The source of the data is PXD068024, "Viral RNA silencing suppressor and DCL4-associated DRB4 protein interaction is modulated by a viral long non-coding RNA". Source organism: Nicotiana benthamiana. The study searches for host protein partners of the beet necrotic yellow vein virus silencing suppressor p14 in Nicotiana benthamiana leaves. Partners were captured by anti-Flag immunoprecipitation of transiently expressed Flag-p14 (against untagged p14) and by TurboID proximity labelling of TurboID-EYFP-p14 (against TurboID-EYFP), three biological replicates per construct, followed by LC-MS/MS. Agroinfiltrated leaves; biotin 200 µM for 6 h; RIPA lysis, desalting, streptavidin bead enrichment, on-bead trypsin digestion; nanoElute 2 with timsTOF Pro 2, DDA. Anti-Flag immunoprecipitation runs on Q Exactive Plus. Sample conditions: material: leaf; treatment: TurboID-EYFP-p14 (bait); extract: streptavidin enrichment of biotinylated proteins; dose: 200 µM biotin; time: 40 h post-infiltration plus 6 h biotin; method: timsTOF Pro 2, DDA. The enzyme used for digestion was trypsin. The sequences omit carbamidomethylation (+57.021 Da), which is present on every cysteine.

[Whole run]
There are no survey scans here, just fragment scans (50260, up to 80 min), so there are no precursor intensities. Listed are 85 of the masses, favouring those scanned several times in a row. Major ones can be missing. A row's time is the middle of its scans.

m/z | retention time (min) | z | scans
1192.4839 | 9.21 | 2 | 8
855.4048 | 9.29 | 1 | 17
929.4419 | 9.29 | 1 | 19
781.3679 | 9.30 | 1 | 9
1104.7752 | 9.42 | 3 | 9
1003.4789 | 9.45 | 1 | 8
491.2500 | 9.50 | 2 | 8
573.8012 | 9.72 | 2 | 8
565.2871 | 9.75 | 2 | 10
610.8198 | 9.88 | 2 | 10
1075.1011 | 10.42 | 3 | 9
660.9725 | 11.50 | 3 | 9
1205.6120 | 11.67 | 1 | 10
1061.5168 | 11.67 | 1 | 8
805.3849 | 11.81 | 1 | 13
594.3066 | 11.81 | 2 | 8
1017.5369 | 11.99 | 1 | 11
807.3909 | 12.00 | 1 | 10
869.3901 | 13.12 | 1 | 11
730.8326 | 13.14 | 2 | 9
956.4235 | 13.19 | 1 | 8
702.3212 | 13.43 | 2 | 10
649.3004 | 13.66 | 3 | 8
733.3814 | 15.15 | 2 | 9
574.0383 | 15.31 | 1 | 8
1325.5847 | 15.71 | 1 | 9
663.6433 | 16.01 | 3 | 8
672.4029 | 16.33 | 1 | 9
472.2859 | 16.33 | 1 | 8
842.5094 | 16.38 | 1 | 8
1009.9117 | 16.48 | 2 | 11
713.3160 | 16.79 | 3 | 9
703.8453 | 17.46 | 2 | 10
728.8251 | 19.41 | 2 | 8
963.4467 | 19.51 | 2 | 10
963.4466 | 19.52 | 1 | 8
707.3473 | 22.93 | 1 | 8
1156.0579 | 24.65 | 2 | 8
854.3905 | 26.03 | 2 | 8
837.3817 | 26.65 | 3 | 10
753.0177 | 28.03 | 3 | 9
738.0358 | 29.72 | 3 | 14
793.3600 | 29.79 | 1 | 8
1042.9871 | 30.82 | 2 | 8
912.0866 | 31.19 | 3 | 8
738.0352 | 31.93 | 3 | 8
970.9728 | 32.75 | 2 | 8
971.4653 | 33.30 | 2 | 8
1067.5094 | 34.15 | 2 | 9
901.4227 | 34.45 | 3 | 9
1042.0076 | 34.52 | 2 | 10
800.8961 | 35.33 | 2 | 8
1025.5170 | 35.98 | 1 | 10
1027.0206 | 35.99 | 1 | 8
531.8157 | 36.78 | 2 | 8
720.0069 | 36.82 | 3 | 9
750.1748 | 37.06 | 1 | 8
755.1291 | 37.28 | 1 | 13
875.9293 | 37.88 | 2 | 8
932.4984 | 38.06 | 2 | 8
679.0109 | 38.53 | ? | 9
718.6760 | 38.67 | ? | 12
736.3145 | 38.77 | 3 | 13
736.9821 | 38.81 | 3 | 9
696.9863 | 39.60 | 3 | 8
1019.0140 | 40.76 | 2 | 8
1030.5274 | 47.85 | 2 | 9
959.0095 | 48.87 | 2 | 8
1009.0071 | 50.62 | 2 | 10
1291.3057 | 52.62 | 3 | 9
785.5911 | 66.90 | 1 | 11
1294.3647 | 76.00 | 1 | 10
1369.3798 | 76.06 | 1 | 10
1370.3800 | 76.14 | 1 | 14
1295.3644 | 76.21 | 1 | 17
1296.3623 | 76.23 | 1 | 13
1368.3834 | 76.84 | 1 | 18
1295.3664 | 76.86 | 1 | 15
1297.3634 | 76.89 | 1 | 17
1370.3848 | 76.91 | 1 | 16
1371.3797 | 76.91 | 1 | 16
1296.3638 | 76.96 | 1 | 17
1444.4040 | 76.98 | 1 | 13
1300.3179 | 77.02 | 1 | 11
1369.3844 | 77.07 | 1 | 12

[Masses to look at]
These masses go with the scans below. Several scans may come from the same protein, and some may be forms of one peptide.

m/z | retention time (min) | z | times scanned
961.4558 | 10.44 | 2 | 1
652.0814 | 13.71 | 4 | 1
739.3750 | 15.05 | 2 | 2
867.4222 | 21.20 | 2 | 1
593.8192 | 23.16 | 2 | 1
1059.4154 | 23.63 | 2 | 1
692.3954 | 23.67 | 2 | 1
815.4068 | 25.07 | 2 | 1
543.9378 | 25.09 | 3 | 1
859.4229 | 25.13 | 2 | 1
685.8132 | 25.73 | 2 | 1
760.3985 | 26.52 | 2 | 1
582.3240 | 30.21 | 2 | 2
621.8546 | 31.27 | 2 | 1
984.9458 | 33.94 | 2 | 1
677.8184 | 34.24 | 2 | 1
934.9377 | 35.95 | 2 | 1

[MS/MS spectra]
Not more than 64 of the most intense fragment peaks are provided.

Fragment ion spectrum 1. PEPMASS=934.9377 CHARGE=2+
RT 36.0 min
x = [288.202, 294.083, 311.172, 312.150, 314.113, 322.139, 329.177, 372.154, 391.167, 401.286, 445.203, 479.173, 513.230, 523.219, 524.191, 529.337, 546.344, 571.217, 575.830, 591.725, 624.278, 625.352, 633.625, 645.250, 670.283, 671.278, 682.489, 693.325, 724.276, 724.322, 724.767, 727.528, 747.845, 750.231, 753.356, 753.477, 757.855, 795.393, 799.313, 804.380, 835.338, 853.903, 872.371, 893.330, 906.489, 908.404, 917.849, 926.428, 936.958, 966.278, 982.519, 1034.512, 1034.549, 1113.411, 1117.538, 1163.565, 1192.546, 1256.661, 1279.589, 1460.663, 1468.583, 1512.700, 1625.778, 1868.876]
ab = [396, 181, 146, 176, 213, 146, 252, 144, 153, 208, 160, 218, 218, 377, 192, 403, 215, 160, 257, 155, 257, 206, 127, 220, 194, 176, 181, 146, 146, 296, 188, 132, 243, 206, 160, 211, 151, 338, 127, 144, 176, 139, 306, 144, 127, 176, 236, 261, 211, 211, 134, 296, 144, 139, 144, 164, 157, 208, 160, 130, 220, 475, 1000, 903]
Best hit: ENIN[Deamidated]SFEENDFQILR
Match confidence: 0.95
Protein: V-type proton ATPase subunit H (LOC104239628, A0A1U7XNY3, Nicotiana sylvestris)
Fragment annotation: 288.202: y2, 401.286: y3, 529.337: y4, 1034.512: y8, 1163.565: y9, 1512.700: y12, 1625.778: y13, 835.338: b7, 1468.583: b12, 747.845: y12-H2O++, 804.380: y13-H2O++, 329.177: a3, 926.428: p-NH3++, 479.173: int N[Deamidated]SFE

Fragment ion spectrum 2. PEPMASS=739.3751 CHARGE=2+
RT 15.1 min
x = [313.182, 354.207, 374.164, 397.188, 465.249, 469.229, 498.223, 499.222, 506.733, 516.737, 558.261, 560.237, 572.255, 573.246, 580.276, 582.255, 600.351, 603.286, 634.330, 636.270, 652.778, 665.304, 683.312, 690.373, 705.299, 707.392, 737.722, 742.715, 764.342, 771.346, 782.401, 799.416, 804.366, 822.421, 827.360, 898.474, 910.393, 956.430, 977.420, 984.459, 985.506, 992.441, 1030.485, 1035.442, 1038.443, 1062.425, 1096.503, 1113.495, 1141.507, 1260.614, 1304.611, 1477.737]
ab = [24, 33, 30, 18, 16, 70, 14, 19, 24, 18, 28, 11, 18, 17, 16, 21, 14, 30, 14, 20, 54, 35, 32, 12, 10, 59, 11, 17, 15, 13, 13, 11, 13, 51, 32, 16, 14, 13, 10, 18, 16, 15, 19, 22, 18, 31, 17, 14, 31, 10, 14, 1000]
Best hit: AQLLDDDGRGYVR
Match confidence: 0.90
Protein: V-type proton ATPase subunit H (LOC104239628, A0A1U7XNY3, Nicotiana sylvestris)
Fragment annotation: 707.392: y6, 354.207: y6++, 822.421: y7, 469.229: y8++, 313.182: b3, 771.346: b7, 984.459: b9, 690.373: y6-NH3, 1035.442: y9-NH3, 1260.614: y11-H2O, 1477.737: p

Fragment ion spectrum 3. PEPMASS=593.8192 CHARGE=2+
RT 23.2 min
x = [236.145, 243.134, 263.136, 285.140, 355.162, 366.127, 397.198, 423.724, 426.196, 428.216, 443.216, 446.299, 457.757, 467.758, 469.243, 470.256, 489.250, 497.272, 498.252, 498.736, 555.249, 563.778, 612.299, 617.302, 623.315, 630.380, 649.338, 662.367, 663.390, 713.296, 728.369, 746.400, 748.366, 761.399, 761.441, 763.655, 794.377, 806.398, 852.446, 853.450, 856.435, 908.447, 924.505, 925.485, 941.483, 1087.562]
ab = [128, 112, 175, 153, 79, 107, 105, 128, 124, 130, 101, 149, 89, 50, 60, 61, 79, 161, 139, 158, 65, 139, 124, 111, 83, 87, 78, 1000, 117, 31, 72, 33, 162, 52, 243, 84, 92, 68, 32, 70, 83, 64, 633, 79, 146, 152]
Best hit: VYYVSESLVK
Match confidence: 0.99
Protein: 60S ribosome subunit biogenesis protein NIP7 homolog (LOC104225527, A0A1U7WAI2, Nicotiana sylvestris)
Fragment annotation: 446.299: y4, 662.367: y6, 761.441: y7, 924.505: y8, 1087.562: y9, 263.136: b2, 426.196: b3, 612.299: b5

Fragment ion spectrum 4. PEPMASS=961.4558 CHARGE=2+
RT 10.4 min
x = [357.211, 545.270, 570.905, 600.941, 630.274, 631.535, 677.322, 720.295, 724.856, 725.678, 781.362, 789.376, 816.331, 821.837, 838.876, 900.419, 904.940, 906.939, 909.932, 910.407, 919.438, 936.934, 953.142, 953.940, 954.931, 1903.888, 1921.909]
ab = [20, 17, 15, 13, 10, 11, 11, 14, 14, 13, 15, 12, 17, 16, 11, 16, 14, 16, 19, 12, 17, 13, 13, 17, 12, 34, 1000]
Best hit: NKEEEEGPVDYEKEVK
Match confidence: 0.60
Protein: Abscisic stress-ripening protein 2 (LOC104229871, A0A1U7WUB5, Nicotiana sylvestris), if the peptide is right
Fragment annotation: 630.274: b5, 816.331: b7, 838.876: b14++, 357.211: y3-H2O, 545.270: y9-NH3++, 1921.909: p

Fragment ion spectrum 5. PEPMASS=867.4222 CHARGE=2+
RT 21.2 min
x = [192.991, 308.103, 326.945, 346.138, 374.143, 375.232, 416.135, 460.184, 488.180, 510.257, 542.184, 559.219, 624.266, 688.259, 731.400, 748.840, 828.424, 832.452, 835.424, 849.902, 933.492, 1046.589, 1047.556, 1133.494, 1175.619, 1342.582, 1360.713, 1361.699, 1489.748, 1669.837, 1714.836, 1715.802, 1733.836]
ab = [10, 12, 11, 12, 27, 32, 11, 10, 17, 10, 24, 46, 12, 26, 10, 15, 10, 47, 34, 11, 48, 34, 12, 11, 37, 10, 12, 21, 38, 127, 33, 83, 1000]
Best hit: PM[Oxidation]ENAELTTEQVLSR
Match confidence: 0.99
Protein: V-type proton ATPase subunit H (LOC104239628, A0A1U7XNY3, Nicotiana sylvestris)
Fragment annotation: 375.232: y3, 731.400: y6, 832.452: y7, 933.492: y8, 1046.589: y9, 1175.619: y10, 1360.713: y12, 1489.748: y13, 374.143: b3, 488.180: b4, 559.219: b5, 688.259: b6, 542.184: b5-NH3, 624.266: b6-CH4SO, 1342.582: b12-NH3, 346.138: a3, 460.184: a4, 835.424: p-CH4SO++, 1733.836: p

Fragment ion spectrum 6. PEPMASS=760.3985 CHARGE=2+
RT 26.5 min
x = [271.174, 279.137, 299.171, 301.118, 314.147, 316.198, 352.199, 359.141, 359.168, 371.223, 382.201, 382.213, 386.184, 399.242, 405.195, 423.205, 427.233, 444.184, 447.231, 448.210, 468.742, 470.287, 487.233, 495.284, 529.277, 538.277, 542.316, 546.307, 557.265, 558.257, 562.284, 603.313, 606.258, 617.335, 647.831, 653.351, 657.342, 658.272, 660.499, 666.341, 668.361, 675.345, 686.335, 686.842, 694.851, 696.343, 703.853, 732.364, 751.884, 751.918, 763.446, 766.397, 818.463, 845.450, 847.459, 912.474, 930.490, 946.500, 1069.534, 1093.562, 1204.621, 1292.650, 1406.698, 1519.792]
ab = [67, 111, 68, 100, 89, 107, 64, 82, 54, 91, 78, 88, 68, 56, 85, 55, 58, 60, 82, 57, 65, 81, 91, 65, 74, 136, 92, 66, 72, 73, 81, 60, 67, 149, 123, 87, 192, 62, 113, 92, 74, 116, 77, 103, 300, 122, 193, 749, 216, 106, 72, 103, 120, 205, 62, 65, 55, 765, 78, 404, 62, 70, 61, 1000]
Best hit: IGGAQFTLN[Deamidated]GIHYK
Match confidence: 0.99
Protein: Uncharacterized protein LOC142179590 (LOC142179590, A0AC58UBD4, Nicotiana tabacum)
Fragment annotation: 447.231: y3, 617.335: y5, 732.364: y6, 845.450: y7, 946.500: y8, 1093.562: y9, 1292.650: y11, 1406.698: y13, 703.853: y13++, 299.171: b4, 427.233: b5, 675.345: b7, 538.277: y9-H2O++, 666.341: y12-H2O++, 694.851: y13-H2O++, 557.265: b6-NH3, 657.342: b7-H2O, 271.174: a4, 751.884: p-NH3++, 1519.792: p, 314.147: int GGAQ

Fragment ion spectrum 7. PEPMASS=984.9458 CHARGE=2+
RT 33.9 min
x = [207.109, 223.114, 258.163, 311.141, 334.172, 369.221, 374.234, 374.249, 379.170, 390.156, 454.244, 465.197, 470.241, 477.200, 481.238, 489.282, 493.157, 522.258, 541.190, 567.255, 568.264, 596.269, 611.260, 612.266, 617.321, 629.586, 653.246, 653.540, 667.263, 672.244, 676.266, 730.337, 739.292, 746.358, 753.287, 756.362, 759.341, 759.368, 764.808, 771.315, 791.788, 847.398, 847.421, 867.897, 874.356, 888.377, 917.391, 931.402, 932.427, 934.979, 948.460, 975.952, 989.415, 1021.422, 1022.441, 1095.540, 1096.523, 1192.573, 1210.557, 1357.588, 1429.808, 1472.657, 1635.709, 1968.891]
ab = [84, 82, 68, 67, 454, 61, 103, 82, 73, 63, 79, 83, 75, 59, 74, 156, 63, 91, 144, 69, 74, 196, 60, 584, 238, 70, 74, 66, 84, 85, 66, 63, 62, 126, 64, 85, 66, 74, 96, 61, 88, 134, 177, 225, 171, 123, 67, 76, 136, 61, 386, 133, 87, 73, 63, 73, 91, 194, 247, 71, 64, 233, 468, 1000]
Best hit: YAVYDFDFTTEENVQK
Match confidence: 0.99
Protein: Actin-depolymerizing factor 2 (LOC104244625, A0A1U7Y2M7, Nicotiana sylvestris)
Fragment annotation: 374.234: y3, 617.321: y5, 746.358: y6, 847.421: y7, 948.460: y8, 1095.540: y9, 1210.557: y10, 1472.657: y12, 1635.709: y13, 867.897: y14++, 334.172: b3, 612.266: b5, 759.341: b6, 874.356: b7, 1021.422: b8, 207.109: a2, 975.952: p-H2O++, 1968.891: p, 465.197: int DFTT, 541.190: int YDFD

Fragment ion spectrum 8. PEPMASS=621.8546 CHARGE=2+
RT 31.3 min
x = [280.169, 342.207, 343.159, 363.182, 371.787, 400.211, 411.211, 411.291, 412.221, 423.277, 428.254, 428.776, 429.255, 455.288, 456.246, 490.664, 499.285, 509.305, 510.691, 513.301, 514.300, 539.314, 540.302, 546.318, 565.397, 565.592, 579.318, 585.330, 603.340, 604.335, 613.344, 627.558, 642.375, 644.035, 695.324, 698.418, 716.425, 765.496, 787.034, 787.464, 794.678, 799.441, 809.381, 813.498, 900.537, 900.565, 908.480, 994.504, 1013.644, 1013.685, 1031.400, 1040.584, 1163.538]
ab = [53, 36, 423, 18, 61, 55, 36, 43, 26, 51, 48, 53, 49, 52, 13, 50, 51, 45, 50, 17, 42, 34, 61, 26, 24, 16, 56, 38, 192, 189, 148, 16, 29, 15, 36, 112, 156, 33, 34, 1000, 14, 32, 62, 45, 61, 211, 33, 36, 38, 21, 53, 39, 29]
Best hit: DNLIALGTQIGK
Match confidence: 0.99
Protein: 60S ribosome subunit biogenesis protein NIP7 homolog (LOC104225527, A0A1U7WAI2, Nicotiana sylvestris)
Fragment annotation: 546.318: y5, 603.340: y6, 716.425: y7, 787.464: y8, 900.565: y9, 1013.644: y10, 343.159: b3, 456.246: b4, 428.254: y4-NH3, 585.330: y6-H2O, 698.418: y7-H2O, 908.480: b9-H2O, 613.344: p-NH3++, 411.291: int LIAL

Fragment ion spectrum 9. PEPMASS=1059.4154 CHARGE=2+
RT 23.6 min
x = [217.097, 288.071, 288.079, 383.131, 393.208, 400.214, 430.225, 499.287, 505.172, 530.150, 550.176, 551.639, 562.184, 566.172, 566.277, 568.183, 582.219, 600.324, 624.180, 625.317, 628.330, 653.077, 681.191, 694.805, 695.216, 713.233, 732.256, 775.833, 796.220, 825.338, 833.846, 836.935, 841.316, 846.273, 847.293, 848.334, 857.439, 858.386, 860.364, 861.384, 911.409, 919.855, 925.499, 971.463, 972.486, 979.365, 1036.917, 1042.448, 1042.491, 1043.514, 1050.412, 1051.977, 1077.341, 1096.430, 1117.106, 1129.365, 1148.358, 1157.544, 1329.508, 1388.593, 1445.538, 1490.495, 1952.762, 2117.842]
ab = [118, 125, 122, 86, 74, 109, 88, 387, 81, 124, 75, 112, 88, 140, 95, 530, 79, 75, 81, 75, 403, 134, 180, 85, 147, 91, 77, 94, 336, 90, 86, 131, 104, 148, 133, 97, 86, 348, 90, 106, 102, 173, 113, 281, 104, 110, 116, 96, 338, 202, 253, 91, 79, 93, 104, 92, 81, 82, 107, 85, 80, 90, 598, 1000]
Best hit: AAEKVEDDLADDDYDGDDF
Match confidence: 0.99
Protein: WW domain-containing protein C11B10.08 (LOC104246628, A0A1U7Y9J2, Nicotiana sylvestris)
Fragment annotation: 568.183: y5, 846.273: y7, 1490.495: y13, 400.214: b4, 499.287: b5, 628.330: b6, 858.386: b8, 971.463: b9, 1042.491: b10, 1157.544: b11, 775.833: b14++, 1952.762: b18, 550.176: y5-H2O, 713.233: y6-H2O, 1129.365: y10-H2O, 979.365: y17-H2O++, 1050.412: p-H2O++

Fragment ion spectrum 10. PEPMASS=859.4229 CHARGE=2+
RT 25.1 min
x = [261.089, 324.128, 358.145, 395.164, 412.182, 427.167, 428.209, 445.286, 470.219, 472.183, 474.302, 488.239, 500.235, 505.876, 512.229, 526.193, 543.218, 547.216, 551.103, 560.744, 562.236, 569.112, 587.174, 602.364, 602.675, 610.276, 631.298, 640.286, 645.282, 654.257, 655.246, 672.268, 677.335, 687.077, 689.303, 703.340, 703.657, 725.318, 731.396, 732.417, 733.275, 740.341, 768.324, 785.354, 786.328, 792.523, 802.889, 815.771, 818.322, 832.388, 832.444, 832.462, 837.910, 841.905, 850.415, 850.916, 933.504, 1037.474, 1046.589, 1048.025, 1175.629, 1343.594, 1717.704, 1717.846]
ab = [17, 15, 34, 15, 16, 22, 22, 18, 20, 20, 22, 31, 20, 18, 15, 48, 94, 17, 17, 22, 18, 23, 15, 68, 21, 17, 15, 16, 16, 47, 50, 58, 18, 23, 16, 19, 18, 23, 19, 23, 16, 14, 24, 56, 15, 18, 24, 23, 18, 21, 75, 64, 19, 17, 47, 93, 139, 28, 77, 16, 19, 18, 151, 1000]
Against scan 5, the neutral mass is about 16.00 Da lighter. The peaks in common include that scan's y6, y7, y8, y9 and y10. Moved by the same mass: scan 5's b3 to 358.145, b4 to 472.183, b5 to 543.218, b6 to 672.268.
Best hit: PMENAELTTEQVLSR
Match confidence: 0.99
Protein: V-type proton ATPase subunit H (LOC104239628, A0A1U7XNY3, Nicotiana sylvestris)
Fragment annotation: 474.302: y4, 602.364: y5, 731.396: y6, 832.444: y7, 933.504: y8, 1046.589: y9, 1175.629: y10, 358.145: b3, 472.183: b4, 543.218: b5, 672.268: b6, 785.354: b7, 1343.594: b12, 526.193: b5-NH3, 654.257: b6-H2O, 655.246: b6-NH3, 768.324: b7-NH3, 850.415: p-H2O++, 850.916: p-NH3++, 1717.846: p

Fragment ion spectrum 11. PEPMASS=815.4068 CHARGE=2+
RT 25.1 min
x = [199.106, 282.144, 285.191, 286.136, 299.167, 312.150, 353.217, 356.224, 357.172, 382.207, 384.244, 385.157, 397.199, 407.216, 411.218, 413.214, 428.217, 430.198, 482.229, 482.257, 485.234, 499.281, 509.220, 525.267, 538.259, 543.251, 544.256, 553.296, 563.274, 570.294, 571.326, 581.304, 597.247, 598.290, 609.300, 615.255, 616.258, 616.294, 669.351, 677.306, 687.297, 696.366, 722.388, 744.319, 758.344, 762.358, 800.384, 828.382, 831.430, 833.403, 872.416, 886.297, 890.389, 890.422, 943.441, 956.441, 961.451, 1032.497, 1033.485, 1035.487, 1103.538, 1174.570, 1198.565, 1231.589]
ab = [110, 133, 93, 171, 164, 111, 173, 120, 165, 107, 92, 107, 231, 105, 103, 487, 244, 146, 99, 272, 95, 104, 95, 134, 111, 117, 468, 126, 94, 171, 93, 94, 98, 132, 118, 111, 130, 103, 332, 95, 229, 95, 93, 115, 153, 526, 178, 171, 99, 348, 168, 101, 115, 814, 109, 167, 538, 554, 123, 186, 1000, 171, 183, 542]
Best hit: VGELGAAAAGAFAMHEK
Match confidence: 0.99
Protein: Abscisic stress-ripening protein 2 (LOC104229871, A0A1U7WUB5, Nicotiana sylvestris)
Fragment annotation: 413.214: y3, 544.256: y4, 762.358: y6, 833.403: y7, 890.422: y8, 961.451: y9, 1032.497: y10, 1103.538: y11, 1174.570: y12, 1231.589: y13, 616.294: y13++, 286.136: b3, 669.351: b8, 872.416: y8-H2O, 943.441: y9-H2O, 722.388: b9-H2O

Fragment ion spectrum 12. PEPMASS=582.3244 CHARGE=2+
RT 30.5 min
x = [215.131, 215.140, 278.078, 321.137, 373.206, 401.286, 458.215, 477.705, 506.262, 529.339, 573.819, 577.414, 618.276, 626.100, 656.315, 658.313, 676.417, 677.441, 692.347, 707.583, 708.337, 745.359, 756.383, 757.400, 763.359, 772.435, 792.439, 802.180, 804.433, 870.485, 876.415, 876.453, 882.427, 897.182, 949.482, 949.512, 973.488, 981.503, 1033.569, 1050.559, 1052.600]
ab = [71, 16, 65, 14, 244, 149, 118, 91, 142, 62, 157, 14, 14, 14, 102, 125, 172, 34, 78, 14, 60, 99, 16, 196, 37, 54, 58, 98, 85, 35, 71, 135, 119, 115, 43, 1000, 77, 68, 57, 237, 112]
Best hit: ITGTDFQLLR
Match confidence: 0.99
Protein: V-type proton ATPase subunit H (LOC104239628, A0A1U7XNY3, Nicotiana sylvestris)
Fragment annotation: 401.286: y3, 529.339: y4, 676.417: y5, 949.512: y8, 1050.559: y9, 215.140: b2, 373.206: b4, 763.359: b7, 876.453: b8, 745.359: b7-H2O, 573.819: p-NH3++

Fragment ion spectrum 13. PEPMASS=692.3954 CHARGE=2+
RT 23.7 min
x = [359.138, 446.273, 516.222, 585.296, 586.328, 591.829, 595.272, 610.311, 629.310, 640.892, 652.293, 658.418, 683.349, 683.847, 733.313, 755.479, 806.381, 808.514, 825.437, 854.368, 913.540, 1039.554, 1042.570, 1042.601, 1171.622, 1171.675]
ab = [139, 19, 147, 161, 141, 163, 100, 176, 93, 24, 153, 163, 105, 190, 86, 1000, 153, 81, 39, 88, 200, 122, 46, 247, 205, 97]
Best hit: VIEESAPVLVTAR
Match confidence: 0.99
Protein: FAS-associated factor 2-like (LOC104236184, A0A1U7XFD5, Nicotiana sylvestris)
Fragment annotation: 446.273: y4, 658.418: y6, 755.479: y7, 913.540: y9, 1042.601: y10, 1171.622: y11, 586.328: y11++, 629.310: b6, 825.437: b8, 808.514: y8-H2O

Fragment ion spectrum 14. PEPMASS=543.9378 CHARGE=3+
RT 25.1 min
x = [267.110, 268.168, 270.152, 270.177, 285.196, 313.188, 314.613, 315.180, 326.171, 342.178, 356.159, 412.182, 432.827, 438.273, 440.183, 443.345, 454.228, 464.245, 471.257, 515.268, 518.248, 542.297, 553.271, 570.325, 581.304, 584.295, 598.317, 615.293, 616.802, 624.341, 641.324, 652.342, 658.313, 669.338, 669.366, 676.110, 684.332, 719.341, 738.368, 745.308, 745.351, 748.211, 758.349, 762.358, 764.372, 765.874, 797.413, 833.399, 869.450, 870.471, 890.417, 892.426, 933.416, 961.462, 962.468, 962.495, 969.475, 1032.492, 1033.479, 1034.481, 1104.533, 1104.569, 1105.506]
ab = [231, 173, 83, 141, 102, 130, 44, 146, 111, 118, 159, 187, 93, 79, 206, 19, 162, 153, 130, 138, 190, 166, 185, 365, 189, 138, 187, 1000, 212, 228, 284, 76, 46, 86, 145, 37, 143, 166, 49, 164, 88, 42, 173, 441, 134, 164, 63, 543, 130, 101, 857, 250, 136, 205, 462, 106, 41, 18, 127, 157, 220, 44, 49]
The same neutral mass as scan 11, at another charge and at about the same time. Recurring here: scan 11's b8, y6, y7, y8, y9 and y10.
Best hit: VGELGAAAAGAFAMHEK
Match confidence: 0.90
Protein: Abscisic stress-ripening protein 2 (LOC104229871, A0A1U7WUB5, Nicotiana sylvestris)
Fragment annotation: 615.293: y5, 762.358: y6, 833.399: y7, 890.417: y8, 961.462: y9, 1032.492: y10, 765.874: y16++, 598.317: b7, 669.366: b8, 797.413: b10, 570.325: a7, 313.188: int LGAA

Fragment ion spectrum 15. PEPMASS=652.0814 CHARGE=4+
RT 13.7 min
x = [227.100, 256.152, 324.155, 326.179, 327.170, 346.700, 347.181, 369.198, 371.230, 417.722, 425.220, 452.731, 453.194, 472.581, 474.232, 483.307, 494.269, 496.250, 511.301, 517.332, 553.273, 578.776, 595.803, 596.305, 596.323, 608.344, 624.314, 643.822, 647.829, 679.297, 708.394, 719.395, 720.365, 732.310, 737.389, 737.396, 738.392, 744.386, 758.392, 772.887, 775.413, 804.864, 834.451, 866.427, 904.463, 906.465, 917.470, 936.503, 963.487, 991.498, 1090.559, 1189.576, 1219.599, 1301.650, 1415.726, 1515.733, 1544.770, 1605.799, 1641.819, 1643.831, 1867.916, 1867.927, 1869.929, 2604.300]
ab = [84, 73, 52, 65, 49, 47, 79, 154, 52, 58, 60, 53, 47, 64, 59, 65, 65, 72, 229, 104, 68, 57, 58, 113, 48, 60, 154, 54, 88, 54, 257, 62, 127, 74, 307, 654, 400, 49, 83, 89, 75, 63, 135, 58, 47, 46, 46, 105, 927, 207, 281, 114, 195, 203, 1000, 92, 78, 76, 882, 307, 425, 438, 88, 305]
Best hit: not identified

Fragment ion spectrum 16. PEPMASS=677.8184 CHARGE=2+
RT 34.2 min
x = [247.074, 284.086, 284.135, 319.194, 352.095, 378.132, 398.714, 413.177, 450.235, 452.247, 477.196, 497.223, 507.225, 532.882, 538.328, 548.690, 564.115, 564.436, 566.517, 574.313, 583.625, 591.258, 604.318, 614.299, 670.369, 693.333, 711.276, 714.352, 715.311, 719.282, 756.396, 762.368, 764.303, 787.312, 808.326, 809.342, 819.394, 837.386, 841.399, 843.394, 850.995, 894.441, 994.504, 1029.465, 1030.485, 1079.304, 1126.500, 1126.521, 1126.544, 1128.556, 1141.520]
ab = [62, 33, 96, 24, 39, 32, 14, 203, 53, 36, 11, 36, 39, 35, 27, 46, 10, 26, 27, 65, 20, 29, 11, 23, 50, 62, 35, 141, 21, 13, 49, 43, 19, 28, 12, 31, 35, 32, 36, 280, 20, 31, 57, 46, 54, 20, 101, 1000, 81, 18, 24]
Best hit: DIPWETYMATK
Match confidence: 0.99
Protein: V-type proton ATPase subunit H (LOC104239628, A0A1U7XNY3, Nicotiana sylvestris)
Fragment annotation: 319.194: y3, 450.235: y4, 714.352: y6, 843.394: y7, 1029.465: y8, 1126.521: y9, 413.177: int PWE, 808.326: int PWETYM

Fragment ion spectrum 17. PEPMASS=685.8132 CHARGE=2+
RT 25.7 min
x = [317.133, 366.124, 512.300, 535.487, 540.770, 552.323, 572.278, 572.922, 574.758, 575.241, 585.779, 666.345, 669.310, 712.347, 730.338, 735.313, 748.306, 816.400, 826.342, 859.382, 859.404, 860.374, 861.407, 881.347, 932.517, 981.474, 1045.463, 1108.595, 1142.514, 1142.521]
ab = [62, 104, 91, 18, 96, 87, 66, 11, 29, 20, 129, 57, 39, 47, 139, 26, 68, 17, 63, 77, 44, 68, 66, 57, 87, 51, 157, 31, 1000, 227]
Compared with scan 16, the neutral mass is about 15.99 Da heavier. Moved by the same mass: that scan's y6 to 730.338, y7 to 859.382, y8 to 1045.463, y9 to 1142.521.
Best hit: DIPWETYM[Oxidation]ATK
Match confidence: 0.90
Protein: V-type proton ATPase subunit H (LOC104239628, A0A1U7XNY3, Nicotiana sylvestris)
Fragment annotation: 730.338: y6, 859.382: y7, 1045.463: y8, 1142.521: y9, 666.345: y6-CH4SO, 712.347: y6-H2O, 981.474: y8-CH4SO

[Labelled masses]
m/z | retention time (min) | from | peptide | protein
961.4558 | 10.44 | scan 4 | NKEEEEGPVDYEKEVK (uncertain) | Abscisic stress-ripening protein 2 (A0A1U7WUB5), if the peptide is right
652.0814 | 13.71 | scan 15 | unlabelled | -
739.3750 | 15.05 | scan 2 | AQLLDDDGRGYVR | V-type proton ATPase subunit H (A0A1U7XNY3)
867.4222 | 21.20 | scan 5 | PM[Oxidation]ENAELTTEQVLSR | V-type proton ATPase subunit H (A0A1U7XNY3)
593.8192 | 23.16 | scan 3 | VYYVSESLVK | 60S ribosome subunit biogenesis protein NIP7 homolog (A0A1U7WAI2)
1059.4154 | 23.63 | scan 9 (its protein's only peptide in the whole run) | AAEKVEDDLADDDYDGDDF | WW domain-containing protein C11B10.08 (A0A1U7Y9J2) (rests on one peptide)
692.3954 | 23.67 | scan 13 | VIEESAPVLVTAR | FAS-associated factor 2-like (A0A1U7XFD5)
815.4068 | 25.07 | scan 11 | VGELGAAAAGAFAMHEK | Abscisic stress-ripening protein 2 (A0A1U7WUB5)
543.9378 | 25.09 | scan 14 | VGELGAAAAGAFAMHEK | Abscisic stress-ripening protein 2 (A0A1U7WUB5)
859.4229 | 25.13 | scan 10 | PMENAELTTEQVLSR | V-type proton ATPase subunit H (A0A1U7XNY3)
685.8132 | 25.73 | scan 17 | DIPWETYM[Oxidation]ATK | V-type proton ATPase subunit H (A0A1U7XNY3)
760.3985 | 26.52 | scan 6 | IGGAQFTLN[Deamidated]GIHYK | Uncharacterized protein LOC142179590 (A0AC58UBD4)
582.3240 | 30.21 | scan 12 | ITGTDFQLLR | V-type proton ATPase subunit H (A0A1U7XNY3)
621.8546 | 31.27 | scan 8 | DNLIALGTQIGK | 60S ribosome subunit biogenesis protein NIP7 homolog (A0A1U7WAI2)
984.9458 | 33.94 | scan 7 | YAVYDFDFTTEENVQK | Actin-depolymerizing factor 2 (A0A1U7Y2M7)
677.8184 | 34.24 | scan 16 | DIPWETYMATK | V-type proton ATPase subunit H (A0A1U7XNY3)
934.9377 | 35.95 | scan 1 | ENIN[Deamidated]SFEENDFQILR | V-type proton ATPase subunit H (A0A1U7XNY3)

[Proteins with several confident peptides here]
- Scans 1, 2, 5, 10, 12, 16 and 17: 5 peptides of V-type proton ATPase subunit H (LOC104239628, A0A1U7XNY3, Nicotiana sylvestris). These scans cover residues 2-27, 29-38, 49-61 and 361-375 of its 454 residues.
- Scans 3 and 8: 2 peptides of 60S ribosome subunit biogenesis protein NIP7 homolog (LOC104225527, A0A1U7WAI2, Nicotiana sylvestris). These scans cover residues 52-61 and 69-80 of its 187 residues.